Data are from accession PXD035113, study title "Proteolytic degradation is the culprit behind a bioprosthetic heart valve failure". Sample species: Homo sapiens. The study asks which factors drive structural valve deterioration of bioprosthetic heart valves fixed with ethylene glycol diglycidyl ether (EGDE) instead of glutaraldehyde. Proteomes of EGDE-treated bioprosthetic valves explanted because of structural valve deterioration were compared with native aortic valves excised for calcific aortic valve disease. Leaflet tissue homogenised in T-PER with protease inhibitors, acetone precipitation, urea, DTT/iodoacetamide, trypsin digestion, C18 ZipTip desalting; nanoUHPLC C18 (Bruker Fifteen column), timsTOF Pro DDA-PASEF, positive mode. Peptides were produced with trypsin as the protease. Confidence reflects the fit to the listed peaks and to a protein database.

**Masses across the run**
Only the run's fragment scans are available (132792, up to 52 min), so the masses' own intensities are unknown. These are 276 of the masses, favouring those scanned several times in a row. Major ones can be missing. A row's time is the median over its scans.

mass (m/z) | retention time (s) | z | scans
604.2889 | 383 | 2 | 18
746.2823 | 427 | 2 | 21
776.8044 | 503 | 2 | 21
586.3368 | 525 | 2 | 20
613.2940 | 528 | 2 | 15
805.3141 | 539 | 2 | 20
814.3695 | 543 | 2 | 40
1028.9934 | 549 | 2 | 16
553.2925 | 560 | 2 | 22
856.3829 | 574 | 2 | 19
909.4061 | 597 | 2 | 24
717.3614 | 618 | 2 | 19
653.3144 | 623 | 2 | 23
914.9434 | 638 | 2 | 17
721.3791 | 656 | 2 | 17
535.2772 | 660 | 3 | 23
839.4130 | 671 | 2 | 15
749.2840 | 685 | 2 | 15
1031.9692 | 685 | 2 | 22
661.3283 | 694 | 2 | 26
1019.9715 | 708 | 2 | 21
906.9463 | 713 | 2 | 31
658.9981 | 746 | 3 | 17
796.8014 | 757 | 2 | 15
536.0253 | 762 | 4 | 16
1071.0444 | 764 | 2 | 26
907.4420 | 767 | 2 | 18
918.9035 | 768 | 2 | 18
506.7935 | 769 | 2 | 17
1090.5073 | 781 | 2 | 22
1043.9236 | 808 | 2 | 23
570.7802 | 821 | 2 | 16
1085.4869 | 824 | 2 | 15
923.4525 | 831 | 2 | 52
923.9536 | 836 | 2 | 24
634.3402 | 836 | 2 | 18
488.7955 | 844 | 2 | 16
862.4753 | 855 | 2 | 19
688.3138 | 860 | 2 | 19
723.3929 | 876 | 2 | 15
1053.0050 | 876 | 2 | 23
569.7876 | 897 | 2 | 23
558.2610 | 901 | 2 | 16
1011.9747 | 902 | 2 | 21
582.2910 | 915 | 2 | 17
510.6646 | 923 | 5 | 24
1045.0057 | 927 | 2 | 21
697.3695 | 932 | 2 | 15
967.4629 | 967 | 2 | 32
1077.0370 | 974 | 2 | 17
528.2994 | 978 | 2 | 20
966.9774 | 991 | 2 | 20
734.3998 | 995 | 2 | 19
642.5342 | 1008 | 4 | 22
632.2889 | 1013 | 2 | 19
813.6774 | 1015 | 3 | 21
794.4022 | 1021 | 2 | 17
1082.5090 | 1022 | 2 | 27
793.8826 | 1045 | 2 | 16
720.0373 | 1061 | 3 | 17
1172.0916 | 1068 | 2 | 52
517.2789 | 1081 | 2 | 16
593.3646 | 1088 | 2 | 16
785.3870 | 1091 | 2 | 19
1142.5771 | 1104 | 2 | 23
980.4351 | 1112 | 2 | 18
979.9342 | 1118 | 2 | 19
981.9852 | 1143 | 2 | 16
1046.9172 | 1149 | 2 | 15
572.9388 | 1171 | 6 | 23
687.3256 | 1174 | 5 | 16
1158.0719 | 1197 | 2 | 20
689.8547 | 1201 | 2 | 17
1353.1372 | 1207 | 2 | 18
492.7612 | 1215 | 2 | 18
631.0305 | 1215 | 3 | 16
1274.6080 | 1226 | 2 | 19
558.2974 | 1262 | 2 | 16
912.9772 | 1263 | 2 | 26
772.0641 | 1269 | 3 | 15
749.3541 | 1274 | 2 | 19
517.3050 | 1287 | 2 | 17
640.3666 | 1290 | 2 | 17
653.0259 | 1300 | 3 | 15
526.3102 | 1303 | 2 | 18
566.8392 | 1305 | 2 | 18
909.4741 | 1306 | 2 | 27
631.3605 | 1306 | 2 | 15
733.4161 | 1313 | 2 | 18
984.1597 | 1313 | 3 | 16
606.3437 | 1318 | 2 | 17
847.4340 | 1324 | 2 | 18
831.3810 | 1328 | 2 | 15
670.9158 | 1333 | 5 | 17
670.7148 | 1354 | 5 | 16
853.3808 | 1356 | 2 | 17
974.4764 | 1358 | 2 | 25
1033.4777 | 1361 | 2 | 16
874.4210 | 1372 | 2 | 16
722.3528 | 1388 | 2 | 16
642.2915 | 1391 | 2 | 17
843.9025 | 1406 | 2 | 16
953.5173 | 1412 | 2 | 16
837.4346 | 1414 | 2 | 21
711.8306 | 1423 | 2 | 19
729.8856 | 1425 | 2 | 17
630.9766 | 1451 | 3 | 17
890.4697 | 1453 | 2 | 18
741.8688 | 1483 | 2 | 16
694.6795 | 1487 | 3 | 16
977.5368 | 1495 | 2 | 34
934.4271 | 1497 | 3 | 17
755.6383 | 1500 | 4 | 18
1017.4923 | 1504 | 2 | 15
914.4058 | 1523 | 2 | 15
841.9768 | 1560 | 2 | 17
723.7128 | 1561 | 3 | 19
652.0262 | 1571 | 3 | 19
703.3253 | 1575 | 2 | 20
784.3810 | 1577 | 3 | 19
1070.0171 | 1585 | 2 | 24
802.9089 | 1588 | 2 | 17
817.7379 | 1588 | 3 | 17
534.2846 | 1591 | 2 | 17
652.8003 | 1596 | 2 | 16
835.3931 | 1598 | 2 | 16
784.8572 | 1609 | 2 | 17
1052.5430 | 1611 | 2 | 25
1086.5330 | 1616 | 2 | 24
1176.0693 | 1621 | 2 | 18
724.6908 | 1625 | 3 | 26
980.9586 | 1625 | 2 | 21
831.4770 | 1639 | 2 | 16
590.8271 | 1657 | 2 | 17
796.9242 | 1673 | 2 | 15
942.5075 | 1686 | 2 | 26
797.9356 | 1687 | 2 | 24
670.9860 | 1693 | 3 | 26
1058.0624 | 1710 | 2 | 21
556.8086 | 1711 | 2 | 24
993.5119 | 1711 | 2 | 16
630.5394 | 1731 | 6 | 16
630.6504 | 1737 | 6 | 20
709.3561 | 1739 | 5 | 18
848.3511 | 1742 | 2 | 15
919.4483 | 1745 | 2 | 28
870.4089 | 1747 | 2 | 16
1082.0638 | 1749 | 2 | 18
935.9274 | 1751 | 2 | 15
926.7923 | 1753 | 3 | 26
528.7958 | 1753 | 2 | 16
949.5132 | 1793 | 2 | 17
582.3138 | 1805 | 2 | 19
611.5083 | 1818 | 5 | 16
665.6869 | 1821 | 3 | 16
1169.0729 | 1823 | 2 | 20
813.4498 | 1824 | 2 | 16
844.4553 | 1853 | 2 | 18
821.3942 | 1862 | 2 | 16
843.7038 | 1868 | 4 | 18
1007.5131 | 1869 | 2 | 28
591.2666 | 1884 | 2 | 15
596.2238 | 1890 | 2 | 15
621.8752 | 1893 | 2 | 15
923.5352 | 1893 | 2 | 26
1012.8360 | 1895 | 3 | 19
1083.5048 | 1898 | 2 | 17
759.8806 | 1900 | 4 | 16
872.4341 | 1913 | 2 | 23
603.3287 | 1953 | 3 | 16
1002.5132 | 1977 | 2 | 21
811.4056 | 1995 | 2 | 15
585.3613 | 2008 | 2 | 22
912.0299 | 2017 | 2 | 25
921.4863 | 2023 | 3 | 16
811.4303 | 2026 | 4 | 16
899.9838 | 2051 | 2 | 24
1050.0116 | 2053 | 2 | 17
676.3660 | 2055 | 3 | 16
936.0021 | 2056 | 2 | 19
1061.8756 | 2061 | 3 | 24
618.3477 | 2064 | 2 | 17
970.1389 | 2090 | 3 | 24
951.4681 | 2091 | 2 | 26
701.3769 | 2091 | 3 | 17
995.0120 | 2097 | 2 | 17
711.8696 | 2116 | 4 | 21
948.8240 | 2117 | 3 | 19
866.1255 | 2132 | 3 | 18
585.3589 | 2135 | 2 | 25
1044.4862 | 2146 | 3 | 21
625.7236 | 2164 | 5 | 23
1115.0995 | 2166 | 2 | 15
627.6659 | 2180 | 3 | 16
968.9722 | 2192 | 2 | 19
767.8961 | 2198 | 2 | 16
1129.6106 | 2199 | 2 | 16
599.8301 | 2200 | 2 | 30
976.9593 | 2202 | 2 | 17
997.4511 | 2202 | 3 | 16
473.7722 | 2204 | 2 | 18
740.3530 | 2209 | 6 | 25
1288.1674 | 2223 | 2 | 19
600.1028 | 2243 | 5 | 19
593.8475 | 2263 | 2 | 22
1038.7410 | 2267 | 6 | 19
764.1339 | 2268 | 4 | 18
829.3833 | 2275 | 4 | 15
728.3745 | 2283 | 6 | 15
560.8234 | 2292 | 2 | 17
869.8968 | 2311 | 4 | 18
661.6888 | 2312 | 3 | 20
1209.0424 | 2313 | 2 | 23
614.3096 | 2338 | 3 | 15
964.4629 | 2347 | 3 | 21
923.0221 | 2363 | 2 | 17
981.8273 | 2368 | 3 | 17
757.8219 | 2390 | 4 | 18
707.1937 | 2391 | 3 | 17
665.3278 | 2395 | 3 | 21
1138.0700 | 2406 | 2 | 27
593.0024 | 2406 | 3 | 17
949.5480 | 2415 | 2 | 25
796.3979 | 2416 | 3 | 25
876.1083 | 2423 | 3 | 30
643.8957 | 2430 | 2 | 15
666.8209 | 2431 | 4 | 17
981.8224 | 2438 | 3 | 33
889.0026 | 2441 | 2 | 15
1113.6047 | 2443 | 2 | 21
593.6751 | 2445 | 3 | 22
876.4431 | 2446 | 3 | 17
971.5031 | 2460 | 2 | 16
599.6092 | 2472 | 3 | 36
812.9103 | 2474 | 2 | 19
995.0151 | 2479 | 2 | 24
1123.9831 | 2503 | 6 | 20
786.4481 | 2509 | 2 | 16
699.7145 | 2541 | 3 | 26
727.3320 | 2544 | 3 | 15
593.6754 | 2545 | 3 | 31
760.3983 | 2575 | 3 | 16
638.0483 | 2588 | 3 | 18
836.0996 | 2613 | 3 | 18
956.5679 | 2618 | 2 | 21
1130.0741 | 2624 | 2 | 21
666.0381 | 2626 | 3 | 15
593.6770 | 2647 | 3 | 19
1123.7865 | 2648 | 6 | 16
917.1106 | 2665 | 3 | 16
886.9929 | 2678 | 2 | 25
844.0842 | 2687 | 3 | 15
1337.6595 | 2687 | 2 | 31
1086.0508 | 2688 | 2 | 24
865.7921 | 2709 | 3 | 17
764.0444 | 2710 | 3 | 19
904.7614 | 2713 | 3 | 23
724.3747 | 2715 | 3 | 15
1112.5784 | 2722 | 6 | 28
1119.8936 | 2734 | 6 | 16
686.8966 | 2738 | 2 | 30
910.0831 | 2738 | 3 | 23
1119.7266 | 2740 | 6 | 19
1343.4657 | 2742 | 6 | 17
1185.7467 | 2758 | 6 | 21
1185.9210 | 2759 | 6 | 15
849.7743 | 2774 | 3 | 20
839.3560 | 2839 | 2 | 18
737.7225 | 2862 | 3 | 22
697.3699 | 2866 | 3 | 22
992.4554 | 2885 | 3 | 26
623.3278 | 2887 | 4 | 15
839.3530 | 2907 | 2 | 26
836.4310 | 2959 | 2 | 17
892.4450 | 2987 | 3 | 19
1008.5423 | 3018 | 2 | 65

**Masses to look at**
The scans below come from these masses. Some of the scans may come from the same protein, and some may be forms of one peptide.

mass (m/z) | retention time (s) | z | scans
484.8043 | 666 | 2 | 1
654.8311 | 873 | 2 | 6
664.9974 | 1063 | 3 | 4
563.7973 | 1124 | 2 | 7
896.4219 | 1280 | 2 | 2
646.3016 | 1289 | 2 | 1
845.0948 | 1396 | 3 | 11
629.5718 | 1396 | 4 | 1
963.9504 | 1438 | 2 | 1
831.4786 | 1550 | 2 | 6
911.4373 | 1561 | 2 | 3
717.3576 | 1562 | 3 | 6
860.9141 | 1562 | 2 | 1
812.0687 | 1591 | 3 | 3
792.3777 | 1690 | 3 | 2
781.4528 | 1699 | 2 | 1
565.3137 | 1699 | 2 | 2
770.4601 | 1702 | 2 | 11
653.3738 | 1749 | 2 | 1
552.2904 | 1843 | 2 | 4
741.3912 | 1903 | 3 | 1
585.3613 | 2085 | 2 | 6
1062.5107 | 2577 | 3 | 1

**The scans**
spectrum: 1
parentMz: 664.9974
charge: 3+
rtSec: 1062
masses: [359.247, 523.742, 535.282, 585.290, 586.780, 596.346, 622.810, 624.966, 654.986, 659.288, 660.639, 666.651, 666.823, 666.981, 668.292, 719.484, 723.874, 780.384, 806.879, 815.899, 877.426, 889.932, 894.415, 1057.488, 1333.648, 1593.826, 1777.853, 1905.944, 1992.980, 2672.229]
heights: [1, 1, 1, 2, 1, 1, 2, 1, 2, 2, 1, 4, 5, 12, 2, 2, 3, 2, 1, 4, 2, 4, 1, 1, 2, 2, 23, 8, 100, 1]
Assignment: SKFADLSEAANRN(+0.98)NDALR
Conf.: 30%
Also possible: SKFADLSEAAN(+0.98)RNNDALR (prob. 30%); SKFADLSEAANRNN(+0.98)DALR (prob. 25%)
Source protein: Vimentin (VIM, P08670)
Peak annotations, assuming the first: {"359.247": "y3", "622.810": "y11^2", "780.384": "y14^2", "815.899": "y15^2", "1777.853": "y16", "1905.944": "y17", "806.879": "y15-18^2"}

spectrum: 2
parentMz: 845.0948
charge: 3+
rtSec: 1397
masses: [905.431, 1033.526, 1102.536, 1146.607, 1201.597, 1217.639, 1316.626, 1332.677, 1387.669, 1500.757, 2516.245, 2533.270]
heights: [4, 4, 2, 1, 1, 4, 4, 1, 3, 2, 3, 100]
Assignment: RQVQSLTC(+57.02)EVDALKGTNESLER
Conf.: 90%
Also possible: n/a
Source protein: Vimentin (VIM, P08670)
Peak annotations: {"905.431": "y8", "1033.526": "y9", "1146.607": "y10", "1217.639": "y11", "1332.677": "y12", "1102.536": "b9", "1201.597": "b10", "1316.626": "b11", "1387.669": "b12", "1500.757": "b13", "2533.270": "p"}

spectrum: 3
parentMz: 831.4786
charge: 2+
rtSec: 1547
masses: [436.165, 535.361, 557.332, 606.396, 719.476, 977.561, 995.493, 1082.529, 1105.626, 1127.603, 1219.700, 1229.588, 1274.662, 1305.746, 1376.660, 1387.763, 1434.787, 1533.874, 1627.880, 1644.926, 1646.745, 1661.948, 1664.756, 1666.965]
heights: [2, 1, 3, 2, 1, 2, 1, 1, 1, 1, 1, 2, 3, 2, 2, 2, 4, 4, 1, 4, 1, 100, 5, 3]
Assignment: KVESLQEEIAFLKK
Conf.: 99%
Also possible: n/a
Source protein: Vimentin (VIM, P08670)
Peak annotations: {"535.361": "y4", "606.396": "y5", "719.476": "y6", "977.561": "y8", "1105.626": "y9", "1305.746": "y11", "1434.787": "y12", "1533.874": "y13", "557.332": "b5", "1127.603": "b10", "1274.662": "b11", "1387.763": "b12", "1661.948": "p"}

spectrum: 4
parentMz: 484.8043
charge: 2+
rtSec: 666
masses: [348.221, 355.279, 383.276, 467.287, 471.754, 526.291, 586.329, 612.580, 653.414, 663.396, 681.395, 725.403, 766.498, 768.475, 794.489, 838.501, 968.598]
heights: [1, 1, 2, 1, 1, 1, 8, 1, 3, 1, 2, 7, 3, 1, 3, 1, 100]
Assignment: LLRPNSLR
Conf.: 85%
Also possible: n/a
Source protein: MAP kinase-activating death domain protein (MADD, Q8WXG6)
Peak annotations: {"586.329": "y5", "383.276": "b3", "681.395": "b6", "794.489": "b7", "725.403": "y6-17", "838.501": "y7-17", "663.396": "b6-18", "355.279": "a3", "653.414": "a6", "766.498": "a7", "968.598": "p"}

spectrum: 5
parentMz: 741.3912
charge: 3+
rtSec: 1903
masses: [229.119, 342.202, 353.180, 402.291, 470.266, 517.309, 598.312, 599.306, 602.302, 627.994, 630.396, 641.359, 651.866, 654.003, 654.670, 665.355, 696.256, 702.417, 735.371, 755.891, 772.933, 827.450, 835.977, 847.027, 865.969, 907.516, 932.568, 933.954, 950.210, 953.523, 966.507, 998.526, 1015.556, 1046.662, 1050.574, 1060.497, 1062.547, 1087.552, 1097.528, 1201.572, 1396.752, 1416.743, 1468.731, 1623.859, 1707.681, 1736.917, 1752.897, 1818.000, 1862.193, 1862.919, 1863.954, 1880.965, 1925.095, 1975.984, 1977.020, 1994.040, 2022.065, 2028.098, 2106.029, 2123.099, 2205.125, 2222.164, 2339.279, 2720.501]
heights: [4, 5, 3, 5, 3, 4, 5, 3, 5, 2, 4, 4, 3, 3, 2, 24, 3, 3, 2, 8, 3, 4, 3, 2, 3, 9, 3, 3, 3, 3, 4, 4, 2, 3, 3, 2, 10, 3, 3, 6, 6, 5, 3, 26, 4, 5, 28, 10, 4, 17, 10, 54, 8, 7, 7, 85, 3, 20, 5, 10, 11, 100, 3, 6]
Assignment: VELQELNDRFANYIDKVR
Conf.: 99%
Also possible: n/a
Source protein: Vimentin (VIM, P08670)
Peak annotations: {"517.309": "y4", "630.396": "y5", "907.516": "y7", "641.359": "y10^2", "1396.752": "y11", "755.891": "y12^2", "1623.859": "y13", "1752.897": "y14", "1880.965": "y15", "1994.040": "y16", "665.355": "y16^3", "2123.099": "y17", "229.119": "b2", "342.202": "b3", "470.266": "b4", "599.306": "b5", "1862.919": "y15-18", "1863.954": "y15-17", "1977.020": "y16-17", "2106.029": "y17-17", "2222.164": "p"}

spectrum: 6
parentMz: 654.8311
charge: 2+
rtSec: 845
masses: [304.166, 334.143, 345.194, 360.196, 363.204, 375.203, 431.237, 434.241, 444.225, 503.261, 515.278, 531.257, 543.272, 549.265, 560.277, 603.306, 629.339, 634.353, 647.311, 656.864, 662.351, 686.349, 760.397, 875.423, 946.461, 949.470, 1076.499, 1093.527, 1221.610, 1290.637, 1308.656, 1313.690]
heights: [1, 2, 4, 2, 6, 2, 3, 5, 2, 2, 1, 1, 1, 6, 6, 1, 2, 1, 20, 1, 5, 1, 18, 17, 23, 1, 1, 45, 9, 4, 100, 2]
Assignment: SKFADLSEAANR
Conf.: 99%
Also possible: n/a
Source protein: Vimentin (VIM, P08670)
Peak annotations: {"360.196": "y3", "431.237": "y4", "560.277": "y5", "647.311": "y6", "760.397": "y7", "875.423": "y8", "946.461": "y9", "1093.527": "y10", "1221.610": "y11", "363.204": "b3", "434.241": "b4", "549.265": "b5", "662.351": "b6", "949.470": "b9", "1076.499": "y10-17", "345.194": "b3-18", "531.257": "b5-18", "634.353": "a6", "1308.656": "p", "334.143": "FAD internal"}

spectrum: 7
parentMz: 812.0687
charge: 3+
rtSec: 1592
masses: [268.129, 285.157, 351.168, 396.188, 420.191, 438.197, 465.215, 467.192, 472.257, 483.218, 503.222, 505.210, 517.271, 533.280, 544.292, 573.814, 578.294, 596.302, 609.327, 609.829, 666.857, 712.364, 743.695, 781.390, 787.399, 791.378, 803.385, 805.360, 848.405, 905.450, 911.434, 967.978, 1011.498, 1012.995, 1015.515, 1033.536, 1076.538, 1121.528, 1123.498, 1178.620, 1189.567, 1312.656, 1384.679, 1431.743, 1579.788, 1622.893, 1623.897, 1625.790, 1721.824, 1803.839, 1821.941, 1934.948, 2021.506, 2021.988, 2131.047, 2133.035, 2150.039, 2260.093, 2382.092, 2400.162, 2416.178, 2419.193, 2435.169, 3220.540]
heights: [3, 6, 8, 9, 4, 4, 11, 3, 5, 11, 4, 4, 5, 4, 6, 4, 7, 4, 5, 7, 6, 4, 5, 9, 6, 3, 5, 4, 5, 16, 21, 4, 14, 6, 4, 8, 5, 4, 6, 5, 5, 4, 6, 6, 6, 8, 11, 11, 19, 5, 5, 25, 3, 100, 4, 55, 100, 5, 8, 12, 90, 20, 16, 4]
Assignment: (+57.02)-QVQSLTC(+57.02)EVDALKGTNESLER
Conf.: 40%
Also possible: n/a
Source protein: Vimentin (VIM, P08670), if the peptide is right
Peak annotations: {"848.405": "y7", "905.450": "y8", "1033.536": "y9", "517.271": "y9^2", "573.814": "y10^2", "609.327": "y11^2", "1431.743": "y13", "911.434": "y16^2", "1934.948": "y17", "967.978": "y17^2", "2021.988": "y18", "1011.498": "y18^2", "2150.039": "y19", "285.157": "b2", "2131.047": "b19", "2260.093": "b20", "1015.515": "y9-18", "1803.839": "y16-18", "2133.035": "y19-17", "268.129": "b2-17", "396.188": "b3-17", "483.218": "b4-17", "596.302": "b5-17", "1121.528": "b20-18^2", "609.829": "y11^2 iso1"}

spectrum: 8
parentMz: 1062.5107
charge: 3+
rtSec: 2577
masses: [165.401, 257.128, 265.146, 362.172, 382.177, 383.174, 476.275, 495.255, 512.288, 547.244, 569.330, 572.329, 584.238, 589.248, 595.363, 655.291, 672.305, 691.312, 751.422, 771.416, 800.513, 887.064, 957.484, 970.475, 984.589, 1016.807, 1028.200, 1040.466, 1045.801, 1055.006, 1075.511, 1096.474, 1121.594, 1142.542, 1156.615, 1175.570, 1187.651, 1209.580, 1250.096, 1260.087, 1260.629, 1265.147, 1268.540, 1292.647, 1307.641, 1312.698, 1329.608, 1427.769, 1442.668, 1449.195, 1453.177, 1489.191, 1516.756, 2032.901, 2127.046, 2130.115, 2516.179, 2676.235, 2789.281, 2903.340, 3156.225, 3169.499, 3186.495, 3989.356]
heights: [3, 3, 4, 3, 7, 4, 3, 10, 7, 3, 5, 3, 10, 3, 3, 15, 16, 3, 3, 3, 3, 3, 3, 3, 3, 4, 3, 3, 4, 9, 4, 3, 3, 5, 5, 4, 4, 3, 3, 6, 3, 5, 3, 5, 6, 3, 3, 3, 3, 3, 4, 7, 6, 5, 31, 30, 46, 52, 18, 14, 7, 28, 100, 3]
Assignment: (+57.02)-LLEMNLMHAPQVADAILGNQMFTHYDR
Conf.: 20%
Also possible: LLEM(+57.02)NLMHAPQVADAILGNQMFTHYDR (prob. 10%); LLE(+57.02)MNLMHAPQVADAILGNQMFTHYDR (prob. 5%)
Source protein: Clathrin heavy chain 1 (CLTC, Q00610), if the peptide is right
Peak annotations, assuming the first: {"691.312": "y5", "1268.540": "y10", "1142.542": "y20^2", "771.416": "b6", "1442.668": "y25-18^2"}

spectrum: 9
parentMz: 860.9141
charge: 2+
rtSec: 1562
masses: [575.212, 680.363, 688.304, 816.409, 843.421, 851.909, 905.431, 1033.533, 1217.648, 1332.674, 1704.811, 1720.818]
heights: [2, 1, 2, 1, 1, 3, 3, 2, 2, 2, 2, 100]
Against scan 2, the neutral mass is about 812.45 Da lighter. Recurring here: scan 2's y8, y9, y11 and y12. Moved by the same mass: that scan's b12 to 575.212 (b5 here).
Assignment: C(+57.02)EVDALKGTNESLER
Conf.: 90%
Also possible: n/a
Source protein: Vimentin (VIM, P08670)
Peak annotations: {"905.431": "y8", "1033.533": "y9", "1217.648": "y11", "1332.674": "y12", "575.212": "b5", "851.909": "p-18^2", "1720.818": "p"}

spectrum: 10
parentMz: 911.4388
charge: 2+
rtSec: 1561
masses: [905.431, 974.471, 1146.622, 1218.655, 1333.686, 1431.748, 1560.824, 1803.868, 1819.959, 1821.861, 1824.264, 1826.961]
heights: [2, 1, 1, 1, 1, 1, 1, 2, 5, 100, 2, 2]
Assignment: TC(+57.02)EVDALKGTNESLER
Conf.: 85%
Also possible: n/a
Source protein: Vimentin (VIM, P08670)
Peak annotations: {"905.431": "y8", "1146.622": "y10", "1431.748": "y13", "974.471": "b9", "1821.861": "p"}

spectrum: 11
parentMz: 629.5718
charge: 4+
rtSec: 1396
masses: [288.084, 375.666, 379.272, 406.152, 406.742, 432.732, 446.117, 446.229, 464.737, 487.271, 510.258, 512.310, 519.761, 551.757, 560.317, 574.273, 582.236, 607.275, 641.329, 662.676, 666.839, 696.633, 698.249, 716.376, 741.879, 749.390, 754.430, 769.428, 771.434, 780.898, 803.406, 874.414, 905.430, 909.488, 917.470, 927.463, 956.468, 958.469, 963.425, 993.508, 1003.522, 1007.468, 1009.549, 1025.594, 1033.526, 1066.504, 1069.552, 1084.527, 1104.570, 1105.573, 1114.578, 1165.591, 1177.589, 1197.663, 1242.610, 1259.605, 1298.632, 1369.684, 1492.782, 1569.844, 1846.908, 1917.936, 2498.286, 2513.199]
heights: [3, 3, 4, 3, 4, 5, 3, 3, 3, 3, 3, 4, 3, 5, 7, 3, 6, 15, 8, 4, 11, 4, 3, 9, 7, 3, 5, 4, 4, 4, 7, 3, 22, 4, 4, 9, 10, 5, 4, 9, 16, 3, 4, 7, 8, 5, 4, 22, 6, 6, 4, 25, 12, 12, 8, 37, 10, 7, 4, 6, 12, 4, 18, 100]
Assignment: RQVQSLT(-18.01)C(+57.02)EVDALKGTNESLER
Conf.: 20%
Also possible: RQVQS(-18.01)LTC(+57.02)EVDALKGTNESLER (prob. 15%)
Source protein: Vimentin (VIM, P08670), if the peptide is right
Peak annotations, assuming the first: {"905.430": "y8", "1033.526": "y9", "666.839": "y12^2", "716.376": "y13^2", "780.898": "y14^2", "574.273": "y15^3", "1066.504": "y19^2", "1084.527": "b9", "1298.632": "b11", "741.879": "b13^2", "1165.591": "b10-18"}

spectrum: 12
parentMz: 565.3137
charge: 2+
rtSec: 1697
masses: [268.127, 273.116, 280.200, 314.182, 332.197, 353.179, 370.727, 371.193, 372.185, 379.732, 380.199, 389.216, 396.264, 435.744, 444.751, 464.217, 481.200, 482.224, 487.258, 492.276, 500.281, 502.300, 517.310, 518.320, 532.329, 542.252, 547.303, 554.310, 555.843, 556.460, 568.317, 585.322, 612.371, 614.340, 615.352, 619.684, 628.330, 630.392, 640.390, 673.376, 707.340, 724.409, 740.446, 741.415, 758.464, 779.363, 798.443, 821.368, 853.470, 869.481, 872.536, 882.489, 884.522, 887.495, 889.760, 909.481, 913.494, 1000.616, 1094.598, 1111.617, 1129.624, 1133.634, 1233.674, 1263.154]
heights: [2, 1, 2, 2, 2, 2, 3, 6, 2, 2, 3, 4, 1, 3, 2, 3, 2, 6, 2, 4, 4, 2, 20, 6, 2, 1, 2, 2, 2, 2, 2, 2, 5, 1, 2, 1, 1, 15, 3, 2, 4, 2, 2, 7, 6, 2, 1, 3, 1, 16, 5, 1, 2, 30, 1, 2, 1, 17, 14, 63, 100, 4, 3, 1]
Assignment: ELEQLKGQGK
Conf.: 99%
Also possible: n/a
Source protein: Vimentin (VIM, P08670)
Peak annotations: {"332.197": "y3", "389.216": "y4", "517.310": "y5", "630.392": "y6", "758.464": "y7", "379.732": "y7^2", "887.495": "y8", "741.415": "b6", "798.443": "b7", "314.182": "y3-18", "372.185": "y4-17", "500.281": "y5-17", "869.481": "y8-18", "435.744": "y8-17^2", "492.276": "y9-17^2", "482.224": "b4-18", "909.481": "b8-17", "1129.624": "p", "371.193": "LEQ internal"}

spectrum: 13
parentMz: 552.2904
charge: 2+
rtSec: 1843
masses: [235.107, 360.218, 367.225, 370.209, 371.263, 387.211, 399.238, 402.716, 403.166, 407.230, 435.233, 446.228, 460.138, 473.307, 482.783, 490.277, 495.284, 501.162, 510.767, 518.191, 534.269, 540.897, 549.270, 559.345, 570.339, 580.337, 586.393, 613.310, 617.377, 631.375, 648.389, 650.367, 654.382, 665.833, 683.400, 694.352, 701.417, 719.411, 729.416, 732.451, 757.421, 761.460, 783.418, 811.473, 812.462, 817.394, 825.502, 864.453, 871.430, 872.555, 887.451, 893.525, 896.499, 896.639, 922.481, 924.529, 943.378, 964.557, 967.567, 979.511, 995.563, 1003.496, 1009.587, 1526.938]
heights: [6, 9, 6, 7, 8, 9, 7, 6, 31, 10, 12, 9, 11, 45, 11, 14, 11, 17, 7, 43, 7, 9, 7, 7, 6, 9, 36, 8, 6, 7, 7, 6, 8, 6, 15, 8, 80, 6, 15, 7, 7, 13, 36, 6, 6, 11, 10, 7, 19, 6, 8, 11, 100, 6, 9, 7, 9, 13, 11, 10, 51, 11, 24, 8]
Assignment: E(-18.01)YQDLLNVK
Conf.: 85%
Also possible: n/a
Source protein: Vimentin (VIM, P08670) (or a close relative)
Peak annotations: {"360.218": "y3", "473.307": "y4", "586.393": "y5", "701.417": "y6", "403.166": "b3", "518.191": "b4", "683.400": "y6-18", "811.473": "y7-18", "812.462": "y7-17", "501.162": "b4-17"}

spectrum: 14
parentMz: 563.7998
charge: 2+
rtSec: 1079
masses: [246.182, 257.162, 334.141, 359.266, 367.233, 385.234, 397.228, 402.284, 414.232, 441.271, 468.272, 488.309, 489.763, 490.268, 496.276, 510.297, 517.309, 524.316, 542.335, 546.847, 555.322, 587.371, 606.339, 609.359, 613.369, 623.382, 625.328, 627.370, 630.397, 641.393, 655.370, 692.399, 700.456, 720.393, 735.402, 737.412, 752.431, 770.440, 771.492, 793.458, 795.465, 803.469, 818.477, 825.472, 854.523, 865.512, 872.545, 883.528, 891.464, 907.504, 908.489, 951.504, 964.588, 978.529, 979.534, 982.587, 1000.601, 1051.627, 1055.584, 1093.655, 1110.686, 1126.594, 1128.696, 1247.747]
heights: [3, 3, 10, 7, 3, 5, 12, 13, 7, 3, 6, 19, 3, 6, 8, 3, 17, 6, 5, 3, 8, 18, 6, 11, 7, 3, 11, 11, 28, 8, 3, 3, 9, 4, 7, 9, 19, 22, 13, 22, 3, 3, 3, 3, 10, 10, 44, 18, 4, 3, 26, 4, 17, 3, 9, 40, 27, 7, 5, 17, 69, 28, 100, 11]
Assignment: FAN(+0.98)YIDKVR
Conf.: 99%
Also possible: n/a
Source protein: Vimentin (VIM, P08670)
Peak annotations: {"402.284": "y3", "517.309": "y4", "630.397": "y5", "793.458": "y6", "397.228": "y6^2", "908.489": "y7", "979.534": "y8", "490.268": "y8^2", "334.141": "b3", "257.162": "y2-17", "613.369": "y5-17", "891.464": "y7-17", "1126.594": "p"}

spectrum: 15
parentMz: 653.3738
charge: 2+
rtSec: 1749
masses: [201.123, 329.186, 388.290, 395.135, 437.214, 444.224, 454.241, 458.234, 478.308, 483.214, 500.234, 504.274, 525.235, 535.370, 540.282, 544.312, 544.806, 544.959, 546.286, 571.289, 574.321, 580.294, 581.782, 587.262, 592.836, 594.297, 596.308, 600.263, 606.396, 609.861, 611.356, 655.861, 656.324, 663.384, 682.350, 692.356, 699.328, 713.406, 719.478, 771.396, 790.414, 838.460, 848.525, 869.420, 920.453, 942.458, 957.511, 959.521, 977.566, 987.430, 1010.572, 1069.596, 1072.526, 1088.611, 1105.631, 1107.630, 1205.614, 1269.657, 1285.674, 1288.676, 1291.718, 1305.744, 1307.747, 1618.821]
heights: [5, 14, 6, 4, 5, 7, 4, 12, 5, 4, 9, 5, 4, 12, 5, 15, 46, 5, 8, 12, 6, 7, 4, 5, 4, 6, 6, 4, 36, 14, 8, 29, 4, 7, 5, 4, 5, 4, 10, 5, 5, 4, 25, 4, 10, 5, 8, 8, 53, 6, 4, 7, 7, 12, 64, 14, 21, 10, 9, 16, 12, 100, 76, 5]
Against scan 3, this peptide measures about 356.21 Da lighter. Shared peaks include that scan's y4, y5, y6, y8 and y9. Shifted by that mass: scan 3's b5 to 201.123 (b2 here), b10 to 771.396 (b7 here).
Assignment: SLQEEIAFLKK
Conf.: 99%
Also possible: n/a
Source protein: Vimentin (VIM, P08670)
Peak annotations: {"388.290": "y3", "535.370": "y4", "606.396": "y5", "719.478": "y6", "848.525": "y7", "977.566": "y8", "1105.631": "y9", "609.861": "y10^2", "201.123": "b2", "329.186": "b3", "587.262": "b5", "771.396": "b7", "1088.611": "y9-17", "544.312": "y9-18^2", "544.806": "y9-17^2", "682.350": "b6-18", "1305.744": "p", "500.234": "LQEE internal"}

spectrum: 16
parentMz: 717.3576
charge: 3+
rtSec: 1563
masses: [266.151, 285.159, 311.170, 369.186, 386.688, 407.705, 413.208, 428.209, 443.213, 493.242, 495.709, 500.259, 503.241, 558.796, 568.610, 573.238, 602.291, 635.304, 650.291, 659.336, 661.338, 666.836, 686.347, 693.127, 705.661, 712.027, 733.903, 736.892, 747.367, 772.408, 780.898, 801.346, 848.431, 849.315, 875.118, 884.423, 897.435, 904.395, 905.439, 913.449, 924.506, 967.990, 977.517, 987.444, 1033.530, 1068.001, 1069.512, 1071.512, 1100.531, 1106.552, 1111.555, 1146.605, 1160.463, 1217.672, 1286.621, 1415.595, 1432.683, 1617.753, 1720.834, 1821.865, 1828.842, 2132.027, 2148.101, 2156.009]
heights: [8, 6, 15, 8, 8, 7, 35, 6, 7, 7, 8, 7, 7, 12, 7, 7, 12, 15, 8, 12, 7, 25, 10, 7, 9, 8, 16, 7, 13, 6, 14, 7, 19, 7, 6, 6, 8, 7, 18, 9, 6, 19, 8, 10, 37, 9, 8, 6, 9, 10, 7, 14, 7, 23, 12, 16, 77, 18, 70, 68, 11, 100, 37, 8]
Against scan 2, this peptide measures about 383.21 Da lighter. The peaks in common include that scan's y8, y9 and y10.
Assignment: QSLTC(+57.02)EVDALKGTNESLER
Conf.: 90%
Also possible: n/a
Source protein: Vimentin (VIM, P08670)
Peak annotations: {"747.367": "y6", "905.439": "y8", "1033.530": "y9", "1146.605": "y10", "1217.672": "y11", "666.836": "y12^2", "780.898": "y14^2", "1720.834": "y15", "1821.865": "y16", "967.990": "y17^2", "311.170": "b3-18", "413.208": "b4-17", "573.238": "b5-17", "801.346": "b7-17", "1828.842": "b17-18"}

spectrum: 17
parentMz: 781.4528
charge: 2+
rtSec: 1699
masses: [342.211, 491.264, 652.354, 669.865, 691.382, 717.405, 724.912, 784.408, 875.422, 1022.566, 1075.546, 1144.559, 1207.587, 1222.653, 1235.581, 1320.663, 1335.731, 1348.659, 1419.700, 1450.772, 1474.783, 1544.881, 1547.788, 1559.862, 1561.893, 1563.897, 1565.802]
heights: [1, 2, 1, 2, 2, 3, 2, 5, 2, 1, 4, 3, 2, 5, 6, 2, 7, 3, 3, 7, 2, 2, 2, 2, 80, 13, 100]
Assignment: ILLAELEQLKGQGK + a sodium ion in place of a proton (+21.982 Da) (site open)
Conf.: 40%
Also possible: n/a
Source protein: Vimentin (VIM, P08670), if the peptide is right
Peak annotations: {"1022.566": "y9", "1222.653": "y11", "1335.731": "y12", "724.912": "y13^2", "1561.893": "p"}

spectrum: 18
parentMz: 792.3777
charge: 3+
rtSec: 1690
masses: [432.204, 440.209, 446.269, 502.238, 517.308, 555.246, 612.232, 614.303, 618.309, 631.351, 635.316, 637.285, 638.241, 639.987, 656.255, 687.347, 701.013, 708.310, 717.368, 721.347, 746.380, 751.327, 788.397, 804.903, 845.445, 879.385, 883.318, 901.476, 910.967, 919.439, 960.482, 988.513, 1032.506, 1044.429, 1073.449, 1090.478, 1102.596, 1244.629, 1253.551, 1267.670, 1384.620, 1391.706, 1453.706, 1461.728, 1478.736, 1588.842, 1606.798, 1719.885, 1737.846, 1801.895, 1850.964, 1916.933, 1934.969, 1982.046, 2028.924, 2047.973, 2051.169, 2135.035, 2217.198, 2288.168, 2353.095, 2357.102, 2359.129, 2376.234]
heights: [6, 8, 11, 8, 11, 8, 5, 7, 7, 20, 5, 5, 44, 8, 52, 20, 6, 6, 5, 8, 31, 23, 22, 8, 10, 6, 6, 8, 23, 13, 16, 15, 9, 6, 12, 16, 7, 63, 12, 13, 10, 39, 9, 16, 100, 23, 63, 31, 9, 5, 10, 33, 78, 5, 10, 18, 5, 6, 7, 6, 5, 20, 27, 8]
Assignment: EE(-18.01)AENTLQSFRQDVDNASLAR
Conf.: 40%
Also possible: E(-18.01)EAENTLQSFRQDVDNASLAR (prob. 40%)
Source protein: Vimentin (VIM, P08670)
Peak annotations, assuming the first: {"446.269": "y4", "517.308": "y5", "631.351": "y6", "746.380": "y7", "845.445": "y8", "960.482": "y9", "1244.629": "y11", "1391.706": "y12", "1478.736": "y13", "1606.798": "y14", "1719.885": "y15", "910.967": "y16^2", "1934.969": "y17", "1032.506": "y18^2", "2135.035": "y19", "656.255": "b6", "614.303": "y11-17^2", "687.347": "y12-18^2", "1461.728": "y13-17", "1916.933": "y17-18", "638.241": "b6-18", "751.327": "b7-18", "879.385": "b8-18"}

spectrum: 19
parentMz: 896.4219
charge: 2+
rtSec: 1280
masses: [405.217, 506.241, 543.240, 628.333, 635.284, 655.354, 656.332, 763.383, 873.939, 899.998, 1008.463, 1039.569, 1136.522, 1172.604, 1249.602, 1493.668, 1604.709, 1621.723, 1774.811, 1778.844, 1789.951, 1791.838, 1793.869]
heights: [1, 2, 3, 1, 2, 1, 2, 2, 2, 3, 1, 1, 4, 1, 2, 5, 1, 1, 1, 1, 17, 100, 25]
Assignment: (+57.02)-LQDEIQNMKEEMAR
Conf.: 40%
Also possible: n/a
Source protein: Vimentin (VIM, P08670), if the peptide is right
Peak annotations: {"506.241": "y4", "635.284": "y5", "763.383": "y6", "1008.463": "y8", "1136.522": "y9", "1249.602": "y10", "1493.668": "y12", "1621.723": "y13", "543.240": "b4", "656.332": "b5", "1604.709": "y13-17", "628.333": "a5", "1791.838": "p"}

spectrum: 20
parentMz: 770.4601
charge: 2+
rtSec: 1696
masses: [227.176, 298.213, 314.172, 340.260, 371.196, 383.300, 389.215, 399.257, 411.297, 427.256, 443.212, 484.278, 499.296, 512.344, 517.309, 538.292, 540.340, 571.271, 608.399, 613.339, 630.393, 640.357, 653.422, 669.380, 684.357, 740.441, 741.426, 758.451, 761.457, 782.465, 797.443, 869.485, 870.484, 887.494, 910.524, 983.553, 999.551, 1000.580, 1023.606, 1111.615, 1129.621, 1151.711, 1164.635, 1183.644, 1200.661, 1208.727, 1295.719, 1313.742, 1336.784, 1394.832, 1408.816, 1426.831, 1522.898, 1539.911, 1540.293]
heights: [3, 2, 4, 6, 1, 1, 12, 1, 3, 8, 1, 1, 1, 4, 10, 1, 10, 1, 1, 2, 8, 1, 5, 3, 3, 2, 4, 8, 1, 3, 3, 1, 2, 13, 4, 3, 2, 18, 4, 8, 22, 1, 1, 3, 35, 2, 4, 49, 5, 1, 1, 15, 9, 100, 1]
Against scan 12, the neutral mass is about 410.29 Da heavier. Recurring here: that scan's y4, y5, y6, y7 and y8. Shifted by that mass: scan 12's b6 to 1151.711 (b10 here), b7 to 1208.727 (b11 here).
Assignment: ILLAELEQLKGQGK
Conf.: 99%
Also possible: n/a
Source protein: Vimentin (VIM, P08670)
Peak annotations: {"389.215": "y4", "517.309": "y5", "630.393": "y6", "758.451": "y7", "887.494": "y8", "1000.580": "y9", "1129.621": "y10", "1200.661": "y11", "1313.742": "y12", "1426.831": "y13", "227.176": "b2", "340.260": "b3", "411.297": "b4", "540.340": "b5", "653.422": "b6", "782.465": "b7", "910.524": "b8", "1023.606": "b9", "1151.711": "b10", "1208.727": "b11", "1336.784": "b12", "741.426": "y7-17", "869.485": "y8-18", "983.553": "y9-17", "1111.615": "y10-18", "1408.816": "y13-18", "383.300": "a4", "512.344": "a5", "761.457": "p-18^2", "1539.911": "p", "298.213": "LLA internal", "314.172": "LAE internal", "427.256": "LLAE internal", "443.212": "AELE internal", "484.278": "LEQL internal"}

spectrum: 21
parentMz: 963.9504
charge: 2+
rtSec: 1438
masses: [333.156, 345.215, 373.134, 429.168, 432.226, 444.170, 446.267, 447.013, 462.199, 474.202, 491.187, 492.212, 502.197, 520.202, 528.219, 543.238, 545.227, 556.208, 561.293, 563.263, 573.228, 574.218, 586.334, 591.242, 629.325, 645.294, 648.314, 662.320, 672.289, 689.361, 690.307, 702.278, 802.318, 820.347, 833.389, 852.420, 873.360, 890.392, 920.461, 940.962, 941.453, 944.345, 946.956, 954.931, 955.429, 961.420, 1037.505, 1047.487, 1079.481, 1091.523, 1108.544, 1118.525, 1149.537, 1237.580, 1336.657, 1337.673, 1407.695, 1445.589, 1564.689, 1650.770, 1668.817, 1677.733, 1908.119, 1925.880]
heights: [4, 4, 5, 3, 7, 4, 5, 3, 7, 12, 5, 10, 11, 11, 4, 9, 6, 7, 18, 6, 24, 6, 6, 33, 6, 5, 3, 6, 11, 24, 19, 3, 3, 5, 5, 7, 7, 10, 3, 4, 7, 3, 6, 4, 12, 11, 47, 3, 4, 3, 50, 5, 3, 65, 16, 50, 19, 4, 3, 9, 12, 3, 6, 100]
Assignment: EENFAVEAANYQDTIGR
Conf.: 99%
Also possible: n/a
Source protein: Vimentin (VIM, P08670)
Peak annotations: {"446.267": "y4", "561.293": "y5", "689.361": "y6", "852.420": "y7", "1037.505": "y9", "1108.544": "y10", "1237.580": "y11", "1336.657": "y12", "1407.695": "y13", "1668.817": "y15", "373.134": "b3", "520.202": "b4", "591.242": "b5", "690.307": "b6", "890.392": "b8", "961.420": "b9", "1091.523": "y10-17", "1650.770": "y15-18", "502.197": "b4-18", "573.228": "b5-18", "574.218": "b5-17", "672.289": "b6-18", "802.318": "b7-17", "873.360": "b8-17", "1677.733": "b15-18", "492.212": "a4", "954.931": "p-18^2", "955.429": "p-17^2", "333.156": "NFA internal", "432.226": "NFAV internal", "462.199": "ENFA internal"}

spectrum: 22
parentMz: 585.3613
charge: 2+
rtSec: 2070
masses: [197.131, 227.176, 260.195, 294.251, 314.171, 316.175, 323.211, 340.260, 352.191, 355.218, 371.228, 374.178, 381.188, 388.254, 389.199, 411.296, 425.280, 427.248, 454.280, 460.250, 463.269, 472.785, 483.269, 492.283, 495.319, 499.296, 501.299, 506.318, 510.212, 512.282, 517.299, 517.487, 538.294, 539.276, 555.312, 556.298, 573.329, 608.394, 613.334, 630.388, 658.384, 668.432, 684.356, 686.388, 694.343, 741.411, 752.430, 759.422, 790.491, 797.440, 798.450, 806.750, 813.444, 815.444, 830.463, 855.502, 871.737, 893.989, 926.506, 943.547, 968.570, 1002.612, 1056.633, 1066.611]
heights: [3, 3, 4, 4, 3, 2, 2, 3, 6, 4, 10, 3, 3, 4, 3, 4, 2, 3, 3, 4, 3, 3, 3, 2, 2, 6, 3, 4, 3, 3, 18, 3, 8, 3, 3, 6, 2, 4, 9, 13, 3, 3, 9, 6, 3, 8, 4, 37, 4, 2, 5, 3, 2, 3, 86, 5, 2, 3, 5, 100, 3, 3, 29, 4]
Compared with scan 20, this peptide measures about 370.20 Da lighter. Recurring here: that scan's b2, b3 and b4. Shifted by that mass: scan 20's y6 to 260.195 (y2 here), y7 to 388.254 (y3 here), y8 to 517.299 (y4 here), y9 to 630.388 (y5 here), y10 to 759.422 (y6 here).
Assignment: ILLAELEQLK
Conf.: 99%
Also possible: n/a
Source protein: Vimentin (VIM, P08670)
Peak annotations: {"260.195": "y2", "388.254": "y3", "517.299": "y4", "630.388": "y5", "759.422": "y6", "830.463": "y7", "943.547": "y8", "1056.633": "y9", "227.176": "b2", "340.260": "b3", "411.296": "b4", "371.228": "y3-17", "741.411": "y6-18", "813.444": "y7-17", "463.269": "y8-18^2", "314.171": "LAE internal"}

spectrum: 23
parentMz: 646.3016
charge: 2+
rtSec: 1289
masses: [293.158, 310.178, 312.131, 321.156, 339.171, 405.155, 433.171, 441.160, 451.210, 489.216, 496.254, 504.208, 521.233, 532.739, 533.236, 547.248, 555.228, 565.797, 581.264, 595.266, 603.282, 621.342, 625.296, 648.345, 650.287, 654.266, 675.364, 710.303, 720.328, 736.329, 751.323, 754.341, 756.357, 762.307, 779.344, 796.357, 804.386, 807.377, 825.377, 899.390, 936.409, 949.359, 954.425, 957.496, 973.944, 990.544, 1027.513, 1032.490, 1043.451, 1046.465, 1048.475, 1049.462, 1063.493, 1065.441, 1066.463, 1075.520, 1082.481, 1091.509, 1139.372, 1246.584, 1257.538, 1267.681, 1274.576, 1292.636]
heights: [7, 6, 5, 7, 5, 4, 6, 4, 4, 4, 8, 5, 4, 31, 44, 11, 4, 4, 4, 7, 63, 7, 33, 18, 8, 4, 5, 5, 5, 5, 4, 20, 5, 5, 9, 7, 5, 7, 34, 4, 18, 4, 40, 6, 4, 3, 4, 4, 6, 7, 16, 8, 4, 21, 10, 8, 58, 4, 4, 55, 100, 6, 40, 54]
Assignment: unknown

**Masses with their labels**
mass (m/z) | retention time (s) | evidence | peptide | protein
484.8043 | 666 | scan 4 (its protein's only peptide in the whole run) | LLRPNSLR | MADD (rests on one peptide)
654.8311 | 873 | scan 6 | SKFADLSEAANR | VIM
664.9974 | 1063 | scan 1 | SKFADLSEAANRN(+0.98)NDALR (site uncertain) | VIM
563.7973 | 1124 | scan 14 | FAN(+0.98)YIDKVR | VIM
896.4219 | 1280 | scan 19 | (+57.02)-LQDEIQNMKEEMAR (only a guess) | VIM, if the peptide is right
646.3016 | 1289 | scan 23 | unassigned | -
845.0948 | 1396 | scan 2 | RQVQSLTC(+57.02)EVDALKGTNESLER | VIM
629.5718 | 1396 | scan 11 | RQVQSLT(-18.01)C(+57.02)EVDALKGTNESLER (only a guess) | VIM, if the peptide is right
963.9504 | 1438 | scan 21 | EENFAVEAANYQDTIGR | VIM
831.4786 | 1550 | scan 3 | KVESLQEEIAFLKK | VIM
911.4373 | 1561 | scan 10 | TC(+57.02)EVDALKGTNESLER | VIM
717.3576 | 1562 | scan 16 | QSLTC(+57.02)EVDALKGTNESLER | VIM
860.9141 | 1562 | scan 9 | C(+57.02)EVDALKGTNESLER | VIM
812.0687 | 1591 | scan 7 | (+57.02)-QVQSLTC(+57.02)EVDALKGTNESLER (only a guess) | VIM, if the peptide is right
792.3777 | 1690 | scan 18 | EE(-18.01)AENTLQSFRQDVDNASLAR (site uncertain) | VIM
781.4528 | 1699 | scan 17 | ILLAELEQLKGQGK with a sodium ion in place of a proton (+21.982 Da) (unlocalised) (only a guess) | VIM, if the peptide is right
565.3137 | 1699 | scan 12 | ELEQLKGQGK | VIM
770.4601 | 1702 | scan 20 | ILLAELEQLKGQGK | VIM
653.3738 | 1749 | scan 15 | SLQEEIAFLKK | VIM
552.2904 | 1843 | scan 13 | E(-18.01)YQDLLNVK | VIM (or a close relative)
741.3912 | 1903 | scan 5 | VELQELNDRFANYIDKVR | VIM
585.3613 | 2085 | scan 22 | ILLAELEQLK | VIM
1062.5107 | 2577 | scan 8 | (+57.02)-LLEMNLMHAPQVADAILGNQMFTHYDR (only a guess) | CLTC, if the peptide is right

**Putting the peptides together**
- Scans 1, 2, 3, 5, 6, 9, 10, 12, 13, 14, 15, 16, 18, 20, 21 and 22: 16 peptides of Vimentin (VIM, P08670). These scans cover residues 105-122, 130-143, 197-217, 223-236, 293-310, 321-342, 348-364 and 382-390 of its 466 residues. 1 of the peptides could also come from a close relative. Scans 7, 11, 17 and 19 may belong here too.